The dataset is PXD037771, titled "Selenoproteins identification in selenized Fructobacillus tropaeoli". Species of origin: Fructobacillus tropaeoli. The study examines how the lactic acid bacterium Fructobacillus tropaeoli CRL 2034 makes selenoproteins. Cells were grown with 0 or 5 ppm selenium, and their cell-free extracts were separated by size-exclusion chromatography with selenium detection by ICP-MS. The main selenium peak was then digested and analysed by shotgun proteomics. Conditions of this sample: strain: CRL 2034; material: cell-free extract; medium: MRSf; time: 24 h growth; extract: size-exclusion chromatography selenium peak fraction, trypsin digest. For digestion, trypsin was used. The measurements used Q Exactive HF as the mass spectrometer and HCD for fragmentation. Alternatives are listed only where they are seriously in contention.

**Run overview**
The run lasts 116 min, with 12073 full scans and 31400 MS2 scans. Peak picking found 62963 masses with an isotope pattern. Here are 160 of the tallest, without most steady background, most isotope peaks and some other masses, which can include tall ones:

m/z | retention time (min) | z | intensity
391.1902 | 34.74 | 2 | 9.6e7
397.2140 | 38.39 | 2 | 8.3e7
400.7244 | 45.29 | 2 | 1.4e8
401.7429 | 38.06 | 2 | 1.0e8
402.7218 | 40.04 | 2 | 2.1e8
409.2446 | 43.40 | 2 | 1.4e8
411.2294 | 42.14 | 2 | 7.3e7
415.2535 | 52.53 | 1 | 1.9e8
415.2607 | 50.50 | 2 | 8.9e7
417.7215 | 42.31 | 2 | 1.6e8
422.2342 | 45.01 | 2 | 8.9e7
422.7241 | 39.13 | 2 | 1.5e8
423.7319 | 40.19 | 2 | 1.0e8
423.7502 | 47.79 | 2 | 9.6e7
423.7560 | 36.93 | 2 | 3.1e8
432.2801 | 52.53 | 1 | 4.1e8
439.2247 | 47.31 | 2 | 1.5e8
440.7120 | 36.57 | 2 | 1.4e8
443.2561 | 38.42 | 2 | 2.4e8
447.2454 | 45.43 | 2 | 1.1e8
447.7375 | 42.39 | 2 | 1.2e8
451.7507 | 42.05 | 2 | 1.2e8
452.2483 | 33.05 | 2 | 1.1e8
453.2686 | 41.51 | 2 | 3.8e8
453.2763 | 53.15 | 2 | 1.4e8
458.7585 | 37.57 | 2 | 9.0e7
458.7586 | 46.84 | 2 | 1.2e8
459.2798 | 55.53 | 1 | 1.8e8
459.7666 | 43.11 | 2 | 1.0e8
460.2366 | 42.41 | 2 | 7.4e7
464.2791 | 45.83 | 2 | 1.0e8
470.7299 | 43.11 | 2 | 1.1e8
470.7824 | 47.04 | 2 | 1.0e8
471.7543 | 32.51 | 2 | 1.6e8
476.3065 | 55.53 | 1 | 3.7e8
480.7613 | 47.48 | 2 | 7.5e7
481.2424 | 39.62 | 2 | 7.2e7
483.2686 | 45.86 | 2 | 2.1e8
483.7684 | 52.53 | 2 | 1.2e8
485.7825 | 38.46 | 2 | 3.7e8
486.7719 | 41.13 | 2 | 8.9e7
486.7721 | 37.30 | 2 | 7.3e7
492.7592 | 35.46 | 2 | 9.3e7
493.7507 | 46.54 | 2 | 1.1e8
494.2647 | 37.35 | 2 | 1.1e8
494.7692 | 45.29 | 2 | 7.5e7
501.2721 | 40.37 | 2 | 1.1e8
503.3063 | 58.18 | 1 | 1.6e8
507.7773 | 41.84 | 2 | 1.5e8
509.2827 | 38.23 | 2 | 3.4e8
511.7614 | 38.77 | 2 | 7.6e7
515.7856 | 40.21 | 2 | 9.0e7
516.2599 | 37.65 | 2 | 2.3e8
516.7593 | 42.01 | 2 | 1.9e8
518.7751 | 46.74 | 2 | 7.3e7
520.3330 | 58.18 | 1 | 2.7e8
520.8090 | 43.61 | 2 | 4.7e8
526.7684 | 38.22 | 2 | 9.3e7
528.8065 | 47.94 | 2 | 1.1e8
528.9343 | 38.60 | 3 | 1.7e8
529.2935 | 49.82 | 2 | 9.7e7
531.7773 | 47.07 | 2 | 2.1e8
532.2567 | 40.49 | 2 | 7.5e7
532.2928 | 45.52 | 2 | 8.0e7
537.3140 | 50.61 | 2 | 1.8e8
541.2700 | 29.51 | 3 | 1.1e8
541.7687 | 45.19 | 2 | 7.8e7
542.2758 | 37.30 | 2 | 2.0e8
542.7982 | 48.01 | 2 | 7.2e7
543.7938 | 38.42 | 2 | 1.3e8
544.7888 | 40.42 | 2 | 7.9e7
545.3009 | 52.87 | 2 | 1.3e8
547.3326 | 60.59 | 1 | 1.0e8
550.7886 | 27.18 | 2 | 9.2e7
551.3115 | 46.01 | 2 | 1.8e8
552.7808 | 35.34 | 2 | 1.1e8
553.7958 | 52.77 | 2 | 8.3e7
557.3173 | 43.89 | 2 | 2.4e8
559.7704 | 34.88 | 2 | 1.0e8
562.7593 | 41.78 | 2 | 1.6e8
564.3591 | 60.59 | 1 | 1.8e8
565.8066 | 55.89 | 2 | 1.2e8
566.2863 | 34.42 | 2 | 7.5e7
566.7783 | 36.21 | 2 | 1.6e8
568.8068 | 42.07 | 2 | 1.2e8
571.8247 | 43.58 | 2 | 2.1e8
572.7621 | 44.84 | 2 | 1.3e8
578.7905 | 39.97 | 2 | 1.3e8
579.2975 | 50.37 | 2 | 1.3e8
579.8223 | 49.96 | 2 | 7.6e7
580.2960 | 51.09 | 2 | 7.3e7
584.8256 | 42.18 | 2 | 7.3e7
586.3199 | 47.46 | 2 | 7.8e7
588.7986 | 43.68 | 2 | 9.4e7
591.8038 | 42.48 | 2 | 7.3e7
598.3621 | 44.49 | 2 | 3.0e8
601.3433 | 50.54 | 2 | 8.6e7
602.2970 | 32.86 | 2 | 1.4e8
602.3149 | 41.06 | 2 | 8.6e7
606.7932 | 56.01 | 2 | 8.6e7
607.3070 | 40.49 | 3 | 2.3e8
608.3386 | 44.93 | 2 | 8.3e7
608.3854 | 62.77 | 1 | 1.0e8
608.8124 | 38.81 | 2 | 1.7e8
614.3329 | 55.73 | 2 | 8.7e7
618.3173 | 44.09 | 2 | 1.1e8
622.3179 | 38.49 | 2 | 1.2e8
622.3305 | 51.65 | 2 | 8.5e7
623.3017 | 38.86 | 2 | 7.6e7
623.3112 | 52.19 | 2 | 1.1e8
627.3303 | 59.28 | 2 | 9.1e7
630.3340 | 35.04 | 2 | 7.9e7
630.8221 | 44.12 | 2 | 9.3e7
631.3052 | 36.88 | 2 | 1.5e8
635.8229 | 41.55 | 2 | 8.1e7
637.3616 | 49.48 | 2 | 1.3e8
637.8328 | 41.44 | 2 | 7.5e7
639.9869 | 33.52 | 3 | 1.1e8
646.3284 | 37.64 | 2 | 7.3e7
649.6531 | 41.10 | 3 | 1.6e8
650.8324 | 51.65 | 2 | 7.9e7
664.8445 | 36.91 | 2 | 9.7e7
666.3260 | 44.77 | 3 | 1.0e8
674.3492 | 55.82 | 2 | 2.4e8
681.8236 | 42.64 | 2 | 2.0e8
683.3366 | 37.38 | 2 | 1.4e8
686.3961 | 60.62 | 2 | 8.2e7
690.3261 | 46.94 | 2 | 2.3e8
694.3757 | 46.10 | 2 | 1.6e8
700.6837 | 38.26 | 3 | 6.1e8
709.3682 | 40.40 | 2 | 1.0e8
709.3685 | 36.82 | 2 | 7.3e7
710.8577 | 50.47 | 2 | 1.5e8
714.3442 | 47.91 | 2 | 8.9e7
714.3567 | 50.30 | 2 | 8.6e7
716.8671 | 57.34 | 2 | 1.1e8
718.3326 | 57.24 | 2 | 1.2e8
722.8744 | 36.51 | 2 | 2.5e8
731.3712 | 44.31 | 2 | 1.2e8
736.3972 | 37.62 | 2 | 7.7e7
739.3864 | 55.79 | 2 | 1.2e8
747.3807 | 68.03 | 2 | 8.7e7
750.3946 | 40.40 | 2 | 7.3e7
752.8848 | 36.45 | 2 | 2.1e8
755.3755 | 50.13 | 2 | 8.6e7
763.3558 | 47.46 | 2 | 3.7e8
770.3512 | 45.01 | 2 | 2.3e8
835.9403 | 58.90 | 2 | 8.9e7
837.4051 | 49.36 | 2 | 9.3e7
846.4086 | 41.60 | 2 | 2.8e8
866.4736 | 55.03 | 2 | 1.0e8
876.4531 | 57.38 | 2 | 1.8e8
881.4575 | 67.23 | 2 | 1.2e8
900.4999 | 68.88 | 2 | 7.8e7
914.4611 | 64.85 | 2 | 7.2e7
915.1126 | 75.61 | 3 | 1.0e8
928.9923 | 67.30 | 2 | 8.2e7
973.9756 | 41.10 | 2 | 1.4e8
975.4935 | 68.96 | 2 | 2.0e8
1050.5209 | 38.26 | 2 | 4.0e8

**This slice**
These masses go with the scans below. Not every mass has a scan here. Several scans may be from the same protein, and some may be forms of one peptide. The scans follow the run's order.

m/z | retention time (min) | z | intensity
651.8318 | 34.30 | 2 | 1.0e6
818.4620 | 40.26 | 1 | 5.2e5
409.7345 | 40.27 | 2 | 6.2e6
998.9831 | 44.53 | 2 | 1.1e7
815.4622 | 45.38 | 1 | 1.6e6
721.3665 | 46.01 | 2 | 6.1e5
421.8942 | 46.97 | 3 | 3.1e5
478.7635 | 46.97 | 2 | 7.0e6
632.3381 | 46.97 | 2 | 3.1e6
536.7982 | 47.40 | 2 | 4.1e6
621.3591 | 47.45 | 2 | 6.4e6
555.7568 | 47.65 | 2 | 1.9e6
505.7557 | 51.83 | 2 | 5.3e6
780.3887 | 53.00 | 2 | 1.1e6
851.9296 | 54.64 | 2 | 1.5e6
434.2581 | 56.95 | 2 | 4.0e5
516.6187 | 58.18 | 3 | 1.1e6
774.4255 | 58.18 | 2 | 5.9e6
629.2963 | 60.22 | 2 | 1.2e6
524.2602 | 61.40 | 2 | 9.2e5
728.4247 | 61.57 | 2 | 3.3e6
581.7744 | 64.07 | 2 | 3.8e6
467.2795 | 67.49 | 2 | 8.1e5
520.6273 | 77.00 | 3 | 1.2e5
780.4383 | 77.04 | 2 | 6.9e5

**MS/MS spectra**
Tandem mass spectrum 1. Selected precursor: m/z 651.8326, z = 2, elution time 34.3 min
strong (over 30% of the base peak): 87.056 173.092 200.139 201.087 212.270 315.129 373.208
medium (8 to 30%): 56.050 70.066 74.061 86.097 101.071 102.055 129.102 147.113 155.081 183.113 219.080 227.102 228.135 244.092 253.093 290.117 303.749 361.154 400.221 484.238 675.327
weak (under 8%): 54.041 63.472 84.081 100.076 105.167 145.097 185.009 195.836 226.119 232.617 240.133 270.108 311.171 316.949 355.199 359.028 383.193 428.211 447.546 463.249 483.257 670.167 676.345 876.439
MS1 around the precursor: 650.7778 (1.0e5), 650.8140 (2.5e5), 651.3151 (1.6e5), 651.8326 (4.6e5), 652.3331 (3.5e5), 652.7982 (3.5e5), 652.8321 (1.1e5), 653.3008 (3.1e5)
Interpretation: AENLTVSSQPEK
Posterior probability: 99%
Source protein: histidine kinase (FTRO_0060210, A0A3F3H0F3)
Ions assigned: Imm-P = 70.066 | Imm-T = 74.061 | Imm-K-NH3 = 84.081 | Imm-L/I = 86.097 | Imm-N = 87.056 | Imm-Q = 101.071 | Imm-E = 102.055 | y1-H2O = 129.102 | y1 = 147.113 | a2 = 173.092 | b2 = 201.087 | b3 = 315.129 | y3-H2O = 355.199 | y3 = 373.208 | a4 = 400.221 | b4 = 428.211 | y4-H2O = 483.257 | y4-NH3 = 484.238 | y6 = 675.327

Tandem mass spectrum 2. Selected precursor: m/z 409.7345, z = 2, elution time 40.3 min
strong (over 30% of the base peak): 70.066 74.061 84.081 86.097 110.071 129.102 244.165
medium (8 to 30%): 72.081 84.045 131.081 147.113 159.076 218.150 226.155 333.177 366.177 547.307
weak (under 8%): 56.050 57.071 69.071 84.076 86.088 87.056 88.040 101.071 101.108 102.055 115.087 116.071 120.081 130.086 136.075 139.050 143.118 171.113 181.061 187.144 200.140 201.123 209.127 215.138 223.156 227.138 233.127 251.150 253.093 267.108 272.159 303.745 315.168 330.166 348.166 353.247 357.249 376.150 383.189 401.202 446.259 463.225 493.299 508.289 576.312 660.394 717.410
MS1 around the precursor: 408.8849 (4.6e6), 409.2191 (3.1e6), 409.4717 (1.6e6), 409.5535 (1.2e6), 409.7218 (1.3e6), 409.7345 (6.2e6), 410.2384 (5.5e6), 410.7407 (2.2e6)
Interpretation: TGITLDAK
Posterior probability: 99%
Source protein: Diadenylate cyclase (dacA, A0A3F3H005)
Ions assigned: a1 = 74.061 | Imm-K-NH3 = 84.081 | Imm-L/I = 86.097 | Imm-D = 88.040 | Imm-K = 101.108 | y1-H2O = 129.102 | y1-NH3 = 130.086 | a2 = 131.081 | int(GI-CO) = 143.118 | y1 = 147.113 | b2 = 159.076 | int(GI) = 171.113 | int(IT-CO) = 187.144 | y2-H2O = 200.140 | y2-NH3 = 201.123 | int(IT) = 215.138 | y2 = 218.150 | a3 = 244.165 | b3 = 272.159 | y3-H2O = 315.168 | int(TLD) = 330.166 | y3 = 333.177 | int(TLDA) = 401.202 | y4 = 446.259 | y5 = 547.307 | y6 = 660.394 | y7 = 717.410

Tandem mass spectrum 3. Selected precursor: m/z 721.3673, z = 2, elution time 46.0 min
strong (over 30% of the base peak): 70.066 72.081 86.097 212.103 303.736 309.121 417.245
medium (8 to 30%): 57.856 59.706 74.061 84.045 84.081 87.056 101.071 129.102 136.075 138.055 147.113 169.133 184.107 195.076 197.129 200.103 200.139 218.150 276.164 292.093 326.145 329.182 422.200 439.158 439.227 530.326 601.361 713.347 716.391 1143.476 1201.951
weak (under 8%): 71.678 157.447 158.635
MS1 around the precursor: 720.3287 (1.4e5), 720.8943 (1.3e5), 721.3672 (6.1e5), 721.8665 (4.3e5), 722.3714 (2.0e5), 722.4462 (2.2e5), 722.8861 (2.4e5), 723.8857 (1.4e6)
Interpretation: NPNLTDADAIAQAK
Posterior probability: 99%
Source protein: Schlafen group 3-like DNA/RNA helicase domain-containing protein (FTRO_0100010, A0A3F3HBE5)
Ions assigned: Imm-P = 70.066 | Imm-T = 74.061 | Imm-Q-NH3 = 84.045 | Imm-K-NH3 = 84.081 | Imm-L/I = 86.097 | a1 = 87.056 | Imm-Q = 101.071 | y1-H2O = 129.102 | y1 = 147.113 | a2 = 184.107 | b2-NH3 = 195.076 | int(AQ) = 200.103 | y2-H2O = 200.139 | b2 = 212.103 | y2 = 218.150 | b3-NH3 = 309.121 | b3 = 326.145 | y3-NH3 = 329.182 | y4 = 417.245 | b4-NH3 = 422.200 | b4 = 439.227 | y5 = 530.326 | y6 = 601.361 | y7 = 716.391

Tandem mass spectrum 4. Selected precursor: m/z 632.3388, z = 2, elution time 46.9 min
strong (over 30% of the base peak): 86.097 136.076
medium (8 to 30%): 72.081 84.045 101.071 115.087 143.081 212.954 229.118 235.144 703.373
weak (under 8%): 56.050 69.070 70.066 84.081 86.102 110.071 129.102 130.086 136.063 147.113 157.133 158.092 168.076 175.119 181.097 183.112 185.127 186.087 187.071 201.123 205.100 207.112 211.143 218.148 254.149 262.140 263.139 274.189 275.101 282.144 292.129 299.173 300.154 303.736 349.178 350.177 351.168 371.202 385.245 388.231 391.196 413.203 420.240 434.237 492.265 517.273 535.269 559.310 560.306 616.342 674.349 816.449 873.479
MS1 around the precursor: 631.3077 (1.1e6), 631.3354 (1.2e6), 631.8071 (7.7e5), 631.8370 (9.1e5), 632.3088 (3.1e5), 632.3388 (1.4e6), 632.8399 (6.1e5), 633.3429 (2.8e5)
Interpretation: VYQGLSVENVR
Posterior probability: 99%
Source protein: Zinc-type alcohol dehydrogenase-like protein (R53137_KAKDMLNK_00629, A0ABM9MSJ7)
Ions assigned: Imm-V = 72.081 | Imm-E-H2O = 84.045 | Imm-L/I = 86.097 | Imm-Q = 101.071 | Imm-Y = 136.076 | y1-NH3 = 158.092 | y1 = 175.119 | int(LS-H2O) = 183.112 | int(QG) = 186.087 | int(LS) = 201.123 | int(VE) = 229.118 | a2 = 235.144 | b2 = 263.139 | y2 = 274.189 | int(YQ) = 292.129 | int(QGL) = 299.173 | y3-NH3 = 371.202 | y3 = 388.231 | b3 = 391.196 | y9-H2O++ = 492.265 | y4 = 517.273 | y5 = 616.342 | y6 = 703.373 | y8 = 873.479

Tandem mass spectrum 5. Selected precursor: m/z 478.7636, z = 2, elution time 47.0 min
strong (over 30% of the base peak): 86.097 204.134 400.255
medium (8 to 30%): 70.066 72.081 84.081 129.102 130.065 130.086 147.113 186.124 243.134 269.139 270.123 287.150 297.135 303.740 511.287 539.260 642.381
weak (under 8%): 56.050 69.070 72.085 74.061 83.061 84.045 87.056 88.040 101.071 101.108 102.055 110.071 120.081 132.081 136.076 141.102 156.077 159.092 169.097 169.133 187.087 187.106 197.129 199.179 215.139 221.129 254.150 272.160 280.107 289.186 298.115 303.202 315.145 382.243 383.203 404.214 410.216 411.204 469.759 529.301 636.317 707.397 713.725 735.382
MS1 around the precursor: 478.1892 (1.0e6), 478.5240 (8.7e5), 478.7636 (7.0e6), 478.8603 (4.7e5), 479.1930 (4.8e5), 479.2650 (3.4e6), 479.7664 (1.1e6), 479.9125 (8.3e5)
Interpretation: QWIEPVGK
Posterior probability: 99%
Source protein: Diadenylate cyclase (dacA, A0A3F3H005)
Ions assigned: Imm-P = 70.066 | Imm-V = 72.081 | Imm-E-H2O = 84.045 | Imm-K-NH3 = 84.081 | Imm-L/I = 86.097 | a1 = 101.071 | Imm-K = 101.108 | Imm-E = 102.055 | y1-H2O = 129.102 | y1-NH3 = 130.086 | y1 = 147.113 | Imm-W = 159.092 | int(PV-CO) = 169.133 | y2-H2O = 186.124 | y2-NH3 = 187.106 | int(PV) = 197.129 | y2 = 204.134 | int(IE-CO) = 215.139 | int(IE) = 243.134 | int(PVG) = 254.150 | a2 = 287.150 | b2-H2O = 297.135 | b2-NH3 = 298.115 | y3 = 303.202 | b2 = 315.145 | y4-H2O = 382.243 | y4 = 400.255 | b3-H2O = 410.216 | b3-NH3 = 411.204 | precursor-H2O++ = 469.759 | y5-H2O = 511.287 | y5 = 529.301 | b4-H2O = 539.260 | b5-H2O = 636.317 | y6 = 642.381 | b6-H2O = 735.382

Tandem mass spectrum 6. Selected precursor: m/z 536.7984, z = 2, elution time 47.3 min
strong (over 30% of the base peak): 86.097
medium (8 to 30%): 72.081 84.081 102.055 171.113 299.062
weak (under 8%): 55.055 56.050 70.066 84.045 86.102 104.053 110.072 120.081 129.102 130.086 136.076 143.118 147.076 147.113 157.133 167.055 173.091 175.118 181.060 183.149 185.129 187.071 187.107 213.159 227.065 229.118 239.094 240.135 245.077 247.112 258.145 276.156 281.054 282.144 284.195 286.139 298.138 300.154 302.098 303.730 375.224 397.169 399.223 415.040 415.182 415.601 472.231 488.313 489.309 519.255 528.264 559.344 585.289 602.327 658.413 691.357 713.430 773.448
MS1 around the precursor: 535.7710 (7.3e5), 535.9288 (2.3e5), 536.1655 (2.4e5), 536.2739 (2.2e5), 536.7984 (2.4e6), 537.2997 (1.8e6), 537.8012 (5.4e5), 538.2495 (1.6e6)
Interpretation: LGEDVALVEK
Posterior probability: 99%
Source protein: Ribulose-phosphate 3-epimerase (rpe, A0ABN9YM88)
Ions assigned: Imm-V = 72.081 | Imm-E-H2O = 84.045 | Imm-K-NH3 = 84.081 | Imm-L/I = 86.097 | Imm-E = 102.055 | y1-H2O = 129.102 | y1-NH3 = 130.086 | a2 = 143.118 | y1 = 147.113 | int(AL-CO) = 157.133 | b2 = 171.113 | int(AL) = 185.129 | int(GE) = 187.071 | int(LV) = 213.159 | int(ED-H2O) = 227.065 | int(VE) = 229.118 | int(ED) = 245.077 | y2-H2O = 258.145 | y2 = 276.156 | b3-H2O = 282.144 | int(VAL) = 284.195 | int(DVA) = 286.139 | b3 = 300.154 | int(GED) = 302.098 | y3 = 375.224 | b4-H2O = 397.169 | int(DVAL) = 399.223 | b4 = 415.182 | y4 = 488.313 | y5 = 559.344 | b6 = 585.289 | y6 = 658.413 | y7 = 773.448

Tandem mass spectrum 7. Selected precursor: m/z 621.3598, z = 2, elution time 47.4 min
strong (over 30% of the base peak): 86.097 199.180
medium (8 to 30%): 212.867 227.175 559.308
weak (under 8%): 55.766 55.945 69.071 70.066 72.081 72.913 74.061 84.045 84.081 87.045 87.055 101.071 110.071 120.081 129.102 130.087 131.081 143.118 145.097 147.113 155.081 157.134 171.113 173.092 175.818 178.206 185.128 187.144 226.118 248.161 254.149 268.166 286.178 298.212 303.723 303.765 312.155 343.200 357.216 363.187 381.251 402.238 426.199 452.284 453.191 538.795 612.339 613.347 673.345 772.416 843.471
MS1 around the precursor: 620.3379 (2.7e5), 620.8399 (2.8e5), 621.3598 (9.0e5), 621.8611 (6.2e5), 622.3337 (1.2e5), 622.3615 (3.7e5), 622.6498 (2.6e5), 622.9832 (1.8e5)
Interpretation: ILATAVNPVDTK
Posterior probability: 99%
Source protein: Zinc-type alcohol dehydrogenase-like protein (R53137_KAKDMLNK_00629, A0ABM9MSJ7)
Ions assigned: Imm-P = 70.066 | Imm-V = 72.081 | Imm-T = 74.061 | Imm-K-NH3 = 84.081 | Imm-L/I = 86.097 | Imm-N = 87.055 | y1-H2O = 129.102 | y1-NH3 = 130.087 | int(AV-CO) = 143.118 | int(AT-CO) = 145.097 | y1 = 147.113 | int(AT-H2O) = 155.081 | int(LA-CO) = 157.134 | int(AV) = 171.113 | int(AT) = 173.092 | int(LA) = 185.128 | a2 = 199.180 | b2 = 227.175 | y2 = 248.161 | int(LAT-H2O) = 268.166 | int(LAT) = 286.178 | b3 = 298.212 | int(PVD) = 312.155 | int(ATAV) = 343.200 | y3 = 363.187 | b4-H2O = 381.251 | int(NPVD) = 426.199 | b5-H2O = 452.284 | y5 = 559.308 | y6 = 673.345 | y7 = 772.416

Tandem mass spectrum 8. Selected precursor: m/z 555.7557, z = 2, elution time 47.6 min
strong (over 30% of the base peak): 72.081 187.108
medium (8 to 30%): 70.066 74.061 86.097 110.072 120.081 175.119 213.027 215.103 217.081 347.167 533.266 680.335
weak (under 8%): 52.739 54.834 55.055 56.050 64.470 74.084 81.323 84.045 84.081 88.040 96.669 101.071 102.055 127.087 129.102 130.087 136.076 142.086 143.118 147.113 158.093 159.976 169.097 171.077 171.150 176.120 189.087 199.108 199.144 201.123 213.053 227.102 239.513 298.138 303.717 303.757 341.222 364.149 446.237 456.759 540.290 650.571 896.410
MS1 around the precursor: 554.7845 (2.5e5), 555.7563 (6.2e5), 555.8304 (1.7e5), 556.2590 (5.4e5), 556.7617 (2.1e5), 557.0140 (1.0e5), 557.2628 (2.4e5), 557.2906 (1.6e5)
Interpretation: DVTDFSVGDR
Posterior probability: 99%
Source protein: Zinc-type alcohol dehydrogenase-like protein (R53137_KAKDMLNK_00629, A0ABM9MSJ7)
Ions assigned: Imm-V = 72.081 | Imm-T = 74.061 | a1 = 88.040 | Imm-F = 120.081 | y1-NH3 = 158.093 | y1 = 175.119 | y1 isotope = 176.120 | a2 = 187.108 | int(TD-CO) = 189.087 | int(VT) = 201.123 | b2 = 215.103 | int(TD) = 217.081 | b3-H2O = 298.138 | y3 = 347.167 | int(TDF) = 364.149 | y4 = 446.237 | y5 = 533.266 | y6 = 680.335 | y8 = 896.410

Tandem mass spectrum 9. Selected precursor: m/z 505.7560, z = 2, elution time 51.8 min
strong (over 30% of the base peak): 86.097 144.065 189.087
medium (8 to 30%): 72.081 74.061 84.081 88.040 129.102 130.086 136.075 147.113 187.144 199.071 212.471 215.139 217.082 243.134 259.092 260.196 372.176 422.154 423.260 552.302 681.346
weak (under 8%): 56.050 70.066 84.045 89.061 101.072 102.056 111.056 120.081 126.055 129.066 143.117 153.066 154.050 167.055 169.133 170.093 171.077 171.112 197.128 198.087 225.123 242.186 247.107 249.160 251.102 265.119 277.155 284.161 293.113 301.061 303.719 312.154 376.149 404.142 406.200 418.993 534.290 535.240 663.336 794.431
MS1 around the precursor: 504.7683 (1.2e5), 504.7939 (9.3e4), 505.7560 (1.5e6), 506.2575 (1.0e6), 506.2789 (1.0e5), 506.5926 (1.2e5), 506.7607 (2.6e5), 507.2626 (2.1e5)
Interpretation: DTLEEYIK
Posterior probability: 99%
Source protein: Diadenylate cyclase (dacA, A0A3F3H005)
Ions assigned: Imm-T = 74.061 | Imm-E-H2O = 84.045 | Imm-K-NH3 = 84.081 | Imm-L/I = 86.097 | a1 = 88.040 | Imm-E = 102.056 | y1-H2O = 129.102 | y1-NH3 = 130.086 | Imm-Y = 136.075 | y1 = 147.113 | int(TL-CO) = 187.144 | a2 = 189.087 | int(TL-H2O) = 197.128 | b2-H2O = 199.071 | int(TL) = 215.139 | b2 = 217.082 | int(LE-H2O) = 225.123 | y2-H2O = 242.186 | int(LE) = 243.134 | int(YI-CO) = 249.160 | int(EE) = 259.092 | y2 = 260.196 | int(EY-CO) = 265.119 | int(YI) = 277.155 | int(EY) = 293.113 | b3-H2O = 312.154 | int(LEE) = 372.176 | int(EEY-H2O) = 404.142 | int(EYI) = 406.200 | int(EEY) = 422.154 | y3 = 423.260 | y4-H2O = 534.290 | int(LEEY) = 535.240 | y4 = 552.302 | y5-H2O = 663.336 | y5 = 681.346 | y6 = 794.431

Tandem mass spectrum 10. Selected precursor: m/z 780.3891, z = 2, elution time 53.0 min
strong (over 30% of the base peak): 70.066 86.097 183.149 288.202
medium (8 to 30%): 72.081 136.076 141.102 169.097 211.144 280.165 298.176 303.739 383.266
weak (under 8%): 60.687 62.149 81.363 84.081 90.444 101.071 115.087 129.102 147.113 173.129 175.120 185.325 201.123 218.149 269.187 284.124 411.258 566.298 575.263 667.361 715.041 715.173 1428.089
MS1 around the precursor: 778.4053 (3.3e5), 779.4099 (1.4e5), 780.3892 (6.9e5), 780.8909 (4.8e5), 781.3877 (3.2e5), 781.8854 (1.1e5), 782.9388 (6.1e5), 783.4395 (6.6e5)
Interpretation: LSPLPADQGDYDLR
Posterior probability: 90%
Source protein: Schlafen group 3-like DNA/RNA helicase domain-containing protein (FTRO_0100010, A0A3F3HBE5)
Ions assigned: Imm-P = 70.066 | Imm-L/I = 86.097 | Imm-Q = 101.071 | Imm-Y = 136.076 | int(PA-CO) = 141.102 | int(PA) = 169.097 | a2 = 173.129 | y1 = 175.120 | int(PL-CO) = 183.149 | b2 = 201.123 | int(PL) = 211.144 | b3-H2O = 280.165 | int(PAD) = 284.124 | y2 = 288.202 | b3 = 298.176 | a4 = 383.266 | b4 = 411.258 | y4 = 566.298 | y10++ = 575.263

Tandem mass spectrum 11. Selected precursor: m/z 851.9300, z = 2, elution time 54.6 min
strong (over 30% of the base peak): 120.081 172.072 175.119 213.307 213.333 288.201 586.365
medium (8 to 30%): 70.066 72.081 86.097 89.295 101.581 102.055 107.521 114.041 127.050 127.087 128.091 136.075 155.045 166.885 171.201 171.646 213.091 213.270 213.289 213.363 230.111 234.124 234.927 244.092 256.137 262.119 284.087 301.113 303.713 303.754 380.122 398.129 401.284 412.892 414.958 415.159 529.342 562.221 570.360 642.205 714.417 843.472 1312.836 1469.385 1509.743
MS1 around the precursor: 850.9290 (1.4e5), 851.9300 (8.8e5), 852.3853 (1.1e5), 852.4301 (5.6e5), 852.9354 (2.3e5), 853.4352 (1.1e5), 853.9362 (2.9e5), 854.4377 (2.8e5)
Interpretation: GNENFNLAEQGQILR
Posterior probability: 99%
Source protein: Zinc-type alcohol dehydrogenase-like protein (R53137_KAKDMLNK_00629, A0ABM9MSJ7)
Ions assigned: Imm-L/I = 86.097 | Imm-E = 102.055 | Imm-F = 120.081 | b2-NH3 = 155.045 | b2 = 172.072 | y1 = 175.119 | int(NF-CO) = 234.124 | int(NE) = 244.092 | int(NF) = 262.119 | b3-NH3 = 284.087 | y2 = 288.201 | b3 = 301.113 | b4-NH3 = 398.129 | y3 = 401.284 | b4 = 415.159 | y4 = 529.342 | b5 = 562.221 | y5 = 586.365 | y6 = 714.417 | y7 = 843.472

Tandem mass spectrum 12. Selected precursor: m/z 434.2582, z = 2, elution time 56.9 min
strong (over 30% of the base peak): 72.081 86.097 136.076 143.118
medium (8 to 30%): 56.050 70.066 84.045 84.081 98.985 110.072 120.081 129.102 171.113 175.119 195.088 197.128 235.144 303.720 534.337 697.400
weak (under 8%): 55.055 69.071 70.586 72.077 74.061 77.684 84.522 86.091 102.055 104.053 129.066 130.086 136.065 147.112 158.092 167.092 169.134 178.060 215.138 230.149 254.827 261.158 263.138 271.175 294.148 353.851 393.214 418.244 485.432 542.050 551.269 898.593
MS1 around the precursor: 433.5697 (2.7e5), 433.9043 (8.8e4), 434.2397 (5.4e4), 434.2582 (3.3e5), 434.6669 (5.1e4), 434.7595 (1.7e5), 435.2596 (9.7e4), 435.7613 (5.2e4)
Interpretation: AVYVFLR
Posterior probability: 70%
Other contenders: other (confidence 30%)
Source protein: UPF0298 family (YlbG) (R53137_KAKDMLNK_00451, A0ABN9YMP7), if the peptide is right
Ions assigned: Imm-V = 72.081 | Imm-L/I = 86.097 | Imm-F = 120.081 | Imm-Y = 136.076 | a2 = 143.118 | y1-NH3 = 158.092 | b2 = 171.113 | y1 = 175.119 | int(VY-CO) = 235.144 | int(FL) = 261.158 | int(VY) = 263.138 | y2-NH3 = 271.175 | y3-NH3 = 418.244 | y4 = 534.337 | y5 = 697.400

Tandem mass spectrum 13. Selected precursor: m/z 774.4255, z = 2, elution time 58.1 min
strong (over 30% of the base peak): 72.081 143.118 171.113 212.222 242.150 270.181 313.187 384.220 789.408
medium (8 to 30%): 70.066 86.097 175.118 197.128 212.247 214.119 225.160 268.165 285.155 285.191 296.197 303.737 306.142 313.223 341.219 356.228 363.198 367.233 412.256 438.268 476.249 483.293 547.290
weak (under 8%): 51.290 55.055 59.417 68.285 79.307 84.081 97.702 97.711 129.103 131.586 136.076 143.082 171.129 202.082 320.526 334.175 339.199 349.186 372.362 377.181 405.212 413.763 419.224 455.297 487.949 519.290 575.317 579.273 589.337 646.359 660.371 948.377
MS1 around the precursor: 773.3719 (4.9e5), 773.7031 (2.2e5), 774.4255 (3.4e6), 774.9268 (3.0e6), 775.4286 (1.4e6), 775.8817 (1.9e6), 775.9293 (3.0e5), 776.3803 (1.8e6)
Interpretation: VAVAAAYLPLSESTR
Posterior probability: 99%
Source protein: Diadenylate cyclase (dacA, A0A3F3H005)
Ions assigned: Imm-P = 70.066 | Imm-V = 72.081 | Imm-L/I = 86.097 | Imm-Y = 136.076 | int(AA) = 143.082 | a2 = 143.118 | b2 = 171.113 | y1 = 175.118 | int(AAA) = 214.119 | int(AVA) = 242.150 | b3 = 270.181 | int(AAY) = 306.142 | int(AVAA) = 313.187 | a4 = 313.223 | b4 = 341.219 | y3 = 363.198 | int(AAAY) = 377.181 | b5 = 412.256 | a6 = 455.297 | b6 = 483.293 | y5 = 579.273 | b7 = 646.359 | y7 = 789.408

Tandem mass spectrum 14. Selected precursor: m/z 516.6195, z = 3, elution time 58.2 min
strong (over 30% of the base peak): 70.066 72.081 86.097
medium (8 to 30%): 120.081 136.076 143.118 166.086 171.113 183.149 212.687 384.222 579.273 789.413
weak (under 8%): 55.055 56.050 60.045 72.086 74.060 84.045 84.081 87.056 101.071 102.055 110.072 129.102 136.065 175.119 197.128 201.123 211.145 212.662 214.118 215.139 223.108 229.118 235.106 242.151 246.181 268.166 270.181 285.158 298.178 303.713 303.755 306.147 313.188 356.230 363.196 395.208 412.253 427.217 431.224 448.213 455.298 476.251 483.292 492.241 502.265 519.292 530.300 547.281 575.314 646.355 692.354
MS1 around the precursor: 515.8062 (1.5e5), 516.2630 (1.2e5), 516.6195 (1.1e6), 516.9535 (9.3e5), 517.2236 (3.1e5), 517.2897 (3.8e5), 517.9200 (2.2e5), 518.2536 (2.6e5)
The same neutral mass as scan 13, at another charge and at about the same time. Recurring here: that scan's b3, b5, b6, b7, y1, y3, y5 and y7.
Interpretation: VAVAAAYLPLSESTR
Posterior probability: 99%
Source protein: Diadenylate cyclase (dacA, A0A3F3H005)
Ions assigned: Imm-S = 60.045 | Imm-P = 70.066 | Imm-V = 72.081 | Imm-T = 74.060 | Imm-E-H2O = 84.045 | Imm-L/I = 86.097 | Imm-E = 102.055 | Imm-Y = 136.076 | a2 = 143.118 | b2 = 171.113 | y1 = 175.119 | int(LP-CO) = 183.149 | int(LS) = 201.123 | int(LP) = 211.145 | int(AAA) = 214.118 | int(AY) = 235.106 | int(AVA) = 242.151 | b3 = 270.181 | int(PLS) = 298.178 | int(AAY) = 306.147 | int(AVAA) = 313.188 | y3 = 363.196 | y7++ = 395.208 | b5 = 412.253 | int(PLSE) = 427.217 | a6 = 455.298 | b6 = 483.292 | y4 = 492.241 | y5 = 579.273 | b7 = 646.355 | y6 = 692.354 | y7 = 789.413

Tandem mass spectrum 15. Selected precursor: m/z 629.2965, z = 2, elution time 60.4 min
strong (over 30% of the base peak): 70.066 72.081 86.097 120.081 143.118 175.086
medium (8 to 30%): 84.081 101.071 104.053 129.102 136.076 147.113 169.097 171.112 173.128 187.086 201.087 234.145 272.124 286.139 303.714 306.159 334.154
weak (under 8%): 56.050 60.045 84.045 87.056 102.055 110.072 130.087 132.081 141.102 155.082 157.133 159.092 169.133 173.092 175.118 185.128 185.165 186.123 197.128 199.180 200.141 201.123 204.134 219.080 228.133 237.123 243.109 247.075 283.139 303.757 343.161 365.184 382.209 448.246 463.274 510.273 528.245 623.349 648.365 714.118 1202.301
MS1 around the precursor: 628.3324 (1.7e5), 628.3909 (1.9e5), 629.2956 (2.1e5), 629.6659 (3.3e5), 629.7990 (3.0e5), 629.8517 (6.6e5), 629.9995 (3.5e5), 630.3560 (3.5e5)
Interpretation: GLDMALEYMSK
Posterior probability: 99%
Source protein: Diadenylate cyclase (dacA, A0A3F3H005)
Ions assigned: Imm-S = 60.045 | Imm-E-H2O = 84.045 | Imm-K-NH3 = 84.081 | Imm-L/I = 86.097 | Imm-E = 102.055 | Imm-M = 104.053 | y1-H2O = 129.102 | y1-NH3 = 130.087 | Imm-Y = 136.076 | a2 = 143.118 | y1 = 147.113 | b2 = 171.112 | y2 = 234.145 | b3 = 286.139 | y3 = 365.184 | y4 = 528.245

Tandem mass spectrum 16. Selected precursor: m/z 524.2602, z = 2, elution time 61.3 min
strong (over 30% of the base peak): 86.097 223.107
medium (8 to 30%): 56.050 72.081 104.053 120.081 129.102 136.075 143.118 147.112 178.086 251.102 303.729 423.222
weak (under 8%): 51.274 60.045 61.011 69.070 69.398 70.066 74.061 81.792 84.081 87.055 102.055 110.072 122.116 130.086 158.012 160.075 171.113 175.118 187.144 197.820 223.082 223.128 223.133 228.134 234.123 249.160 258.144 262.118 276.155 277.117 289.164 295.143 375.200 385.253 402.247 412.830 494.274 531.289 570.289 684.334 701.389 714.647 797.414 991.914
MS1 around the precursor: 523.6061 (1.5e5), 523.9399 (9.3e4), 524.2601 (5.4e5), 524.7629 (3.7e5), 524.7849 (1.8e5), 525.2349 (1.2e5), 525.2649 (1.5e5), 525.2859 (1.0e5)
Interpretation: SYLNFFEK
Posterior probability: 99%
Source protein: Diadenylate cyclase (dacA, A0A3F3H005)
Ions assigned: a1 = 60.045 | Imm-K-NH3 = 84.081 | Imm-L/I = 86.097 | Imm-N = 87.055 | Imm-E = 102.055 | Imm-F = 120.081 | y1-H2O = 129.102 | y1-NH3 = 130.086 | Imm-Y = 136.075 | y1 = 147.112 | a2 = 223.107 | int(LN) = 228.134 | int(NF-CO) = 234.123 | b2 = 251.102 | y2-H2O = 258.144 | int(NF) = 262.118 | y2 = 276.155 | int(FE) = 277.117 | int(FF) = 295.143 | int(LNF) = 375.200 | y3 = 423.222 | y4 = 570.289 | y5 = 684.334 | y6 = 797.414

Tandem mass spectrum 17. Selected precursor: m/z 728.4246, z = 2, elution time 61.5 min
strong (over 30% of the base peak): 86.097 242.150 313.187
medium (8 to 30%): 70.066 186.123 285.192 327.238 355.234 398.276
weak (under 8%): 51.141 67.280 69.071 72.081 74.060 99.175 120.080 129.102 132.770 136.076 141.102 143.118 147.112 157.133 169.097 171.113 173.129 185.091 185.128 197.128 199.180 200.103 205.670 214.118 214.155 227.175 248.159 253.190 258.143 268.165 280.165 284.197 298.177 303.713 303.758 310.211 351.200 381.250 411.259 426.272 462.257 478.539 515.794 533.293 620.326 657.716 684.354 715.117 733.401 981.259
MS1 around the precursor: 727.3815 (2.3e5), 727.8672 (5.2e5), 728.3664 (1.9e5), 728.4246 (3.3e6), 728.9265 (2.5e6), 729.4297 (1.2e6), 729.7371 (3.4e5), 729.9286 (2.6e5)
Interpretation: AGIIAPSILSADVTK
Posterior probability: 99%
Source protein: Ribulose-phosphate 3-epimerase (rpe, A0ABN9YM88)
Ions assigned: Imm-P = 70.066 | Imm-V = 72.081 | Imm-T = 74.060 | Imm-L/I = 86.097 | y1-H2O = 129.102 | int(AP-CO) = 141.102 | int(GI-CO) = 143.118 | y1 = 147.112 | int(IA-CO) = 157.133 | int(AP) = 169.097 | int(GI) = 171.113 | int(PS) = 185.091 | int(IA) = 185.128 | int(II-CO) = 199.180 | a3 = 214.155 | int(II) = 227.175 | b3 = 242.150 | y2 = 248.159 | int(PSI-H2O) = 280.165 | int(GII) = 284.197 | int(PSI) = 298.177 | a4 = 327.238 | b4 = 355.234 | a5 = 398.276 | int(PSIL) = 411.259 | b5 = 426.272 | y4 = 462.257 | y10++ = 515.794 | y5 = 533.293 | y6 = 620.326 | y7 = 733.401

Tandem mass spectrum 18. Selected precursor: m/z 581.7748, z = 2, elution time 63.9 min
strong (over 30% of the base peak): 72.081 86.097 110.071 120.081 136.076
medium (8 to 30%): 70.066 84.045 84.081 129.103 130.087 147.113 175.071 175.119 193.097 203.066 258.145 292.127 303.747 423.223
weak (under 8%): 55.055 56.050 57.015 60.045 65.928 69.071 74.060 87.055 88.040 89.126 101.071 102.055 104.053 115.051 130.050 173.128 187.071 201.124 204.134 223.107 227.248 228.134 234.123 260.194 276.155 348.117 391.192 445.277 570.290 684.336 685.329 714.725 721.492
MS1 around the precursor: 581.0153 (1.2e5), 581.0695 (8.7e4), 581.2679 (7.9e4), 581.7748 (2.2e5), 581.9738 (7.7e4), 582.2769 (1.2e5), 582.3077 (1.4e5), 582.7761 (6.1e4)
Against scan 16, this peptide measures about 115.03 Da heavier. Recurring here: scan 16's y1, y2, y3, y4 and y5.
Interpretation: DSYLNFFEK
Posterior probability: 99%
Source protein: Diadenylate cyclase (dacA, A0A3F3H005)
Ions assigned: Imm-S = 60.045 | Imm-E-H2O = 84.045 | Imm-K-NH3 = 84.081 | Imm-L/I = 86.097 | Imm-N = 87.055 | a1 = 88.040 | Imm-E = 102.055 | Imm-F = 120.081 | y1-H2O = 129.103 | y1-NH3 = 130.087 | Imm-Y = 136.076 | y1 = 147.113 | a2 = 175.071 | b2 = 203.066 | int(LN) = 228.134 | y2-H2O = 258.145 | y2 = 276.155 | b3-H2O = 348.117 | y3 = 423.223 | y4 = 570.290 | y5 = 684.336

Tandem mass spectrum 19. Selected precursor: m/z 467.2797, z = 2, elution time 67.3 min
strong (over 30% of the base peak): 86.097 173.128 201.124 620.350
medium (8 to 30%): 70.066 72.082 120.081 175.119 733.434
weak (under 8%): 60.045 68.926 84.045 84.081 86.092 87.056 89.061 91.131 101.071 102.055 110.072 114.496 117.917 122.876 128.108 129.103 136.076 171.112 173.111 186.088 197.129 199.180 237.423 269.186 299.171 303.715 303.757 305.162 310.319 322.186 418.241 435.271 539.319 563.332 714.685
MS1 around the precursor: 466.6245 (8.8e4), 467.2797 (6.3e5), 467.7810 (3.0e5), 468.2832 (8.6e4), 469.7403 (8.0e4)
Interpretation: SLLGQLFR
Posterior probability: 99%
Source protein: Diadenylate cyclase (dacA, A0A3F3H005)
Ions assigned: a1 = 60.045 | Imm-Q-NH3 = 84.045 | Imm-L/I = 86.097 | Imm-Q = 101.071 | Imm-F = 120.081 | int(LG) = 171.112 | a2 = 173.128 | y1 = 175.119 | int(GQ) = 186.088 | b2 = 201.124 | int(LGQ) = 299.171 | y2-NH3 = 305.162 | y2 = 322.186 | y3-NH3 = 418.241 | y3 = 435.271 | y4 = 563.332 | y5 = 620.350 | y6 = 733.434

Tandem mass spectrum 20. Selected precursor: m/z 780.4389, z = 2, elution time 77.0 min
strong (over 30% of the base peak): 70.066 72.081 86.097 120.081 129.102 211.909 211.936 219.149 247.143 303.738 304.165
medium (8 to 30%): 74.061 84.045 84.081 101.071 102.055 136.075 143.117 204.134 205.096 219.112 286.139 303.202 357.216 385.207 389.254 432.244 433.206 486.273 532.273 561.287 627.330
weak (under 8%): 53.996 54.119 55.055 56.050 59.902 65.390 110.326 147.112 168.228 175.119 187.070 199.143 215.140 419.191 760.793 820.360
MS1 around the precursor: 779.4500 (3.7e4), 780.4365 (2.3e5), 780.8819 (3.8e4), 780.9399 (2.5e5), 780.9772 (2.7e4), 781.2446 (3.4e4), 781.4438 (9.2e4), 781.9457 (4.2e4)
Interpretation: VFGLDVVGVIEEVGK
Posterior probability: 99%
Source protein: Zinc-type alcohol dehydrogenase-like protein (R53137_KAKDMLNK_00629, A0ABM9MSJ7)
Ions assigned: Imm-V = 72.081 | Imm-E-H2O = 84.045 | Imm-K-NH3 = 84.081 | Imm-L/I = 86.097 | Imm-E = 102.055 | Imm-F = 120.081 | y1-H2O = 129.102 | y1 = 147.112 | int(VV) = 199.143 | y2 = 204.134 | int(FG) = 205.096 | a2 = 219.149 | b2 = 247.143 | int(GLD) = 286.139 | y3 = 303.202 | b3 = 304.165 | int(GLDV) = 385.207 | y4 = 432.244 | int(FGLD) = 433.206 | b5 = 532.273 | y5 = 561.287

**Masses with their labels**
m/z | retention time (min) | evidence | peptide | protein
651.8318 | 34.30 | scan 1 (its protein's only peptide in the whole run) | AENLTVSSQPEK | histidine kinase (A0A3F3H0F3) (rests on one peptide)
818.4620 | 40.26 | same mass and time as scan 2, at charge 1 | TGITLDAK | dacA
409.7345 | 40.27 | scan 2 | TGITLDAK | dacA
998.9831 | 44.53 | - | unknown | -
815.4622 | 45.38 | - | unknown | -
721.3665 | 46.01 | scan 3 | NPNLTDADAIAQAK | Schlafen group 3-like DNA/RNA helicase domain-containing protein (A0A3F3HBE5)
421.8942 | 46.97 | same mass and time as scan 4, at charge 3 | VYQGLSVENVR | Zinc-type alcohol dehydrogenase-like protein (A0ABM9MSJ7)
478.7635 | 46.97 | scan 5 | QWIEPVGK | dacA
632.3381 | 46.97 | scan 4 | VYQGLSVENVR | Zinc-type alcohol dehydrogenase-like protein (A0ABM9MSJ7)
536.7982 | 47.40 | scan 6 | LGEDVALVEK | rpe
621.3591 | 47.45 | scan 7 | ILATAVNPVDTK | Zinc-type alcohol dehydrogenase-like protein (A0ABM9MSJ7)
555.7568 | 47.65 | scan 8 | DVTDFSVGDR | Zinc-type alcohol dehydrogenase-like protein (A0ABM9MSJ7)
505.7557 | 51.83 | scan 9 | DTLEEYIK | dacA
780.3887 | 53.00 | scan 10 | LSPLPADQGDYDLR | Schlafen group 3-like DNA/RNA helicase domain-containing protein (A0A3F3HBE5)
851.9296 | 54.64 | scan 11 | GNENFNLAEQGQILR | Zinc-type alcohol dehydrogenase-like protein (A0ABM9MSJ7)
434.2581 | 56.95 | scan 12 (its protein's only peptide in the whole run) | AVYVFLR (uncertain) | UPF0298 family (YlbG) (A0ABN9YMP7), if the peptide is right (rests on one peptide)
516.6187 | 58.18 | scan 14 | VAVAAAYLPLSESTR | dacA
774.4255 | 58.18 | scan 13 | VAVAAAYLPLSESTR | dacA
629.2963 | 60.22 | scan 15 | GLDMALEYMSK | dacA
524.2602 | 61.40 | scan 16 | SYLNFFEK | dacA
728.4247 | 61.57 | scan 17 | AGIIAPSILSADVTK | rpe
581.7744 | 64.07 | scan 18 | DSYLNFFEK | dacA
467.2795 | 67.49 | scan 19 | SLLGQLFR | dacA
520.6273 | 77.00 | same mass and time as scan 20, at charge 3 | VFGLDVVGVIEEVGK | Zinc-type alcohol dehydrogenase-like protein (A0ABM9MSJ7)
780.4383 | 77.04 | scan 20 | VFGLDVVGVIEEVGK | Zinc-type alcohol dehydrogenase-like protein (A0ABM9MSJ7)

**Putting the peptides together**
- Scans 2, 5, 9, 13, 14, 15, 16, 18 and 19: 8 peptides of Diadenylate cyclase (dacA, A0A3F3H005). These scans cover residues 114-124, 137-152, 180-194, 242-258 and 263-270 of its 274 residues.
- Scans 3 and 10: 2 peptides of Schlafen group 3-like DNA/RNA helicase domain-containing protein (FTRO_0100010, A0A3F3HBE5). These scans cover residues 222-235 and 351-364 of its 404 residues.
- Scans 4, 7, 8, 11 and 20: 5 peptides of Zinc-type alcohol dehydrogenase-like protein (R53137_KAKDMLNK_00629, A0ABM9MSJ7). These scans cover residues 54-65, 78-102, 291-305 and 323-333 of its 382 residues.
- Scans 6 and 17: 2 peptides of Ribulose-phosphate 3-epimerase (rpe, A0ABN9YM88). These scans cover residues 2-26 of its 218 residues.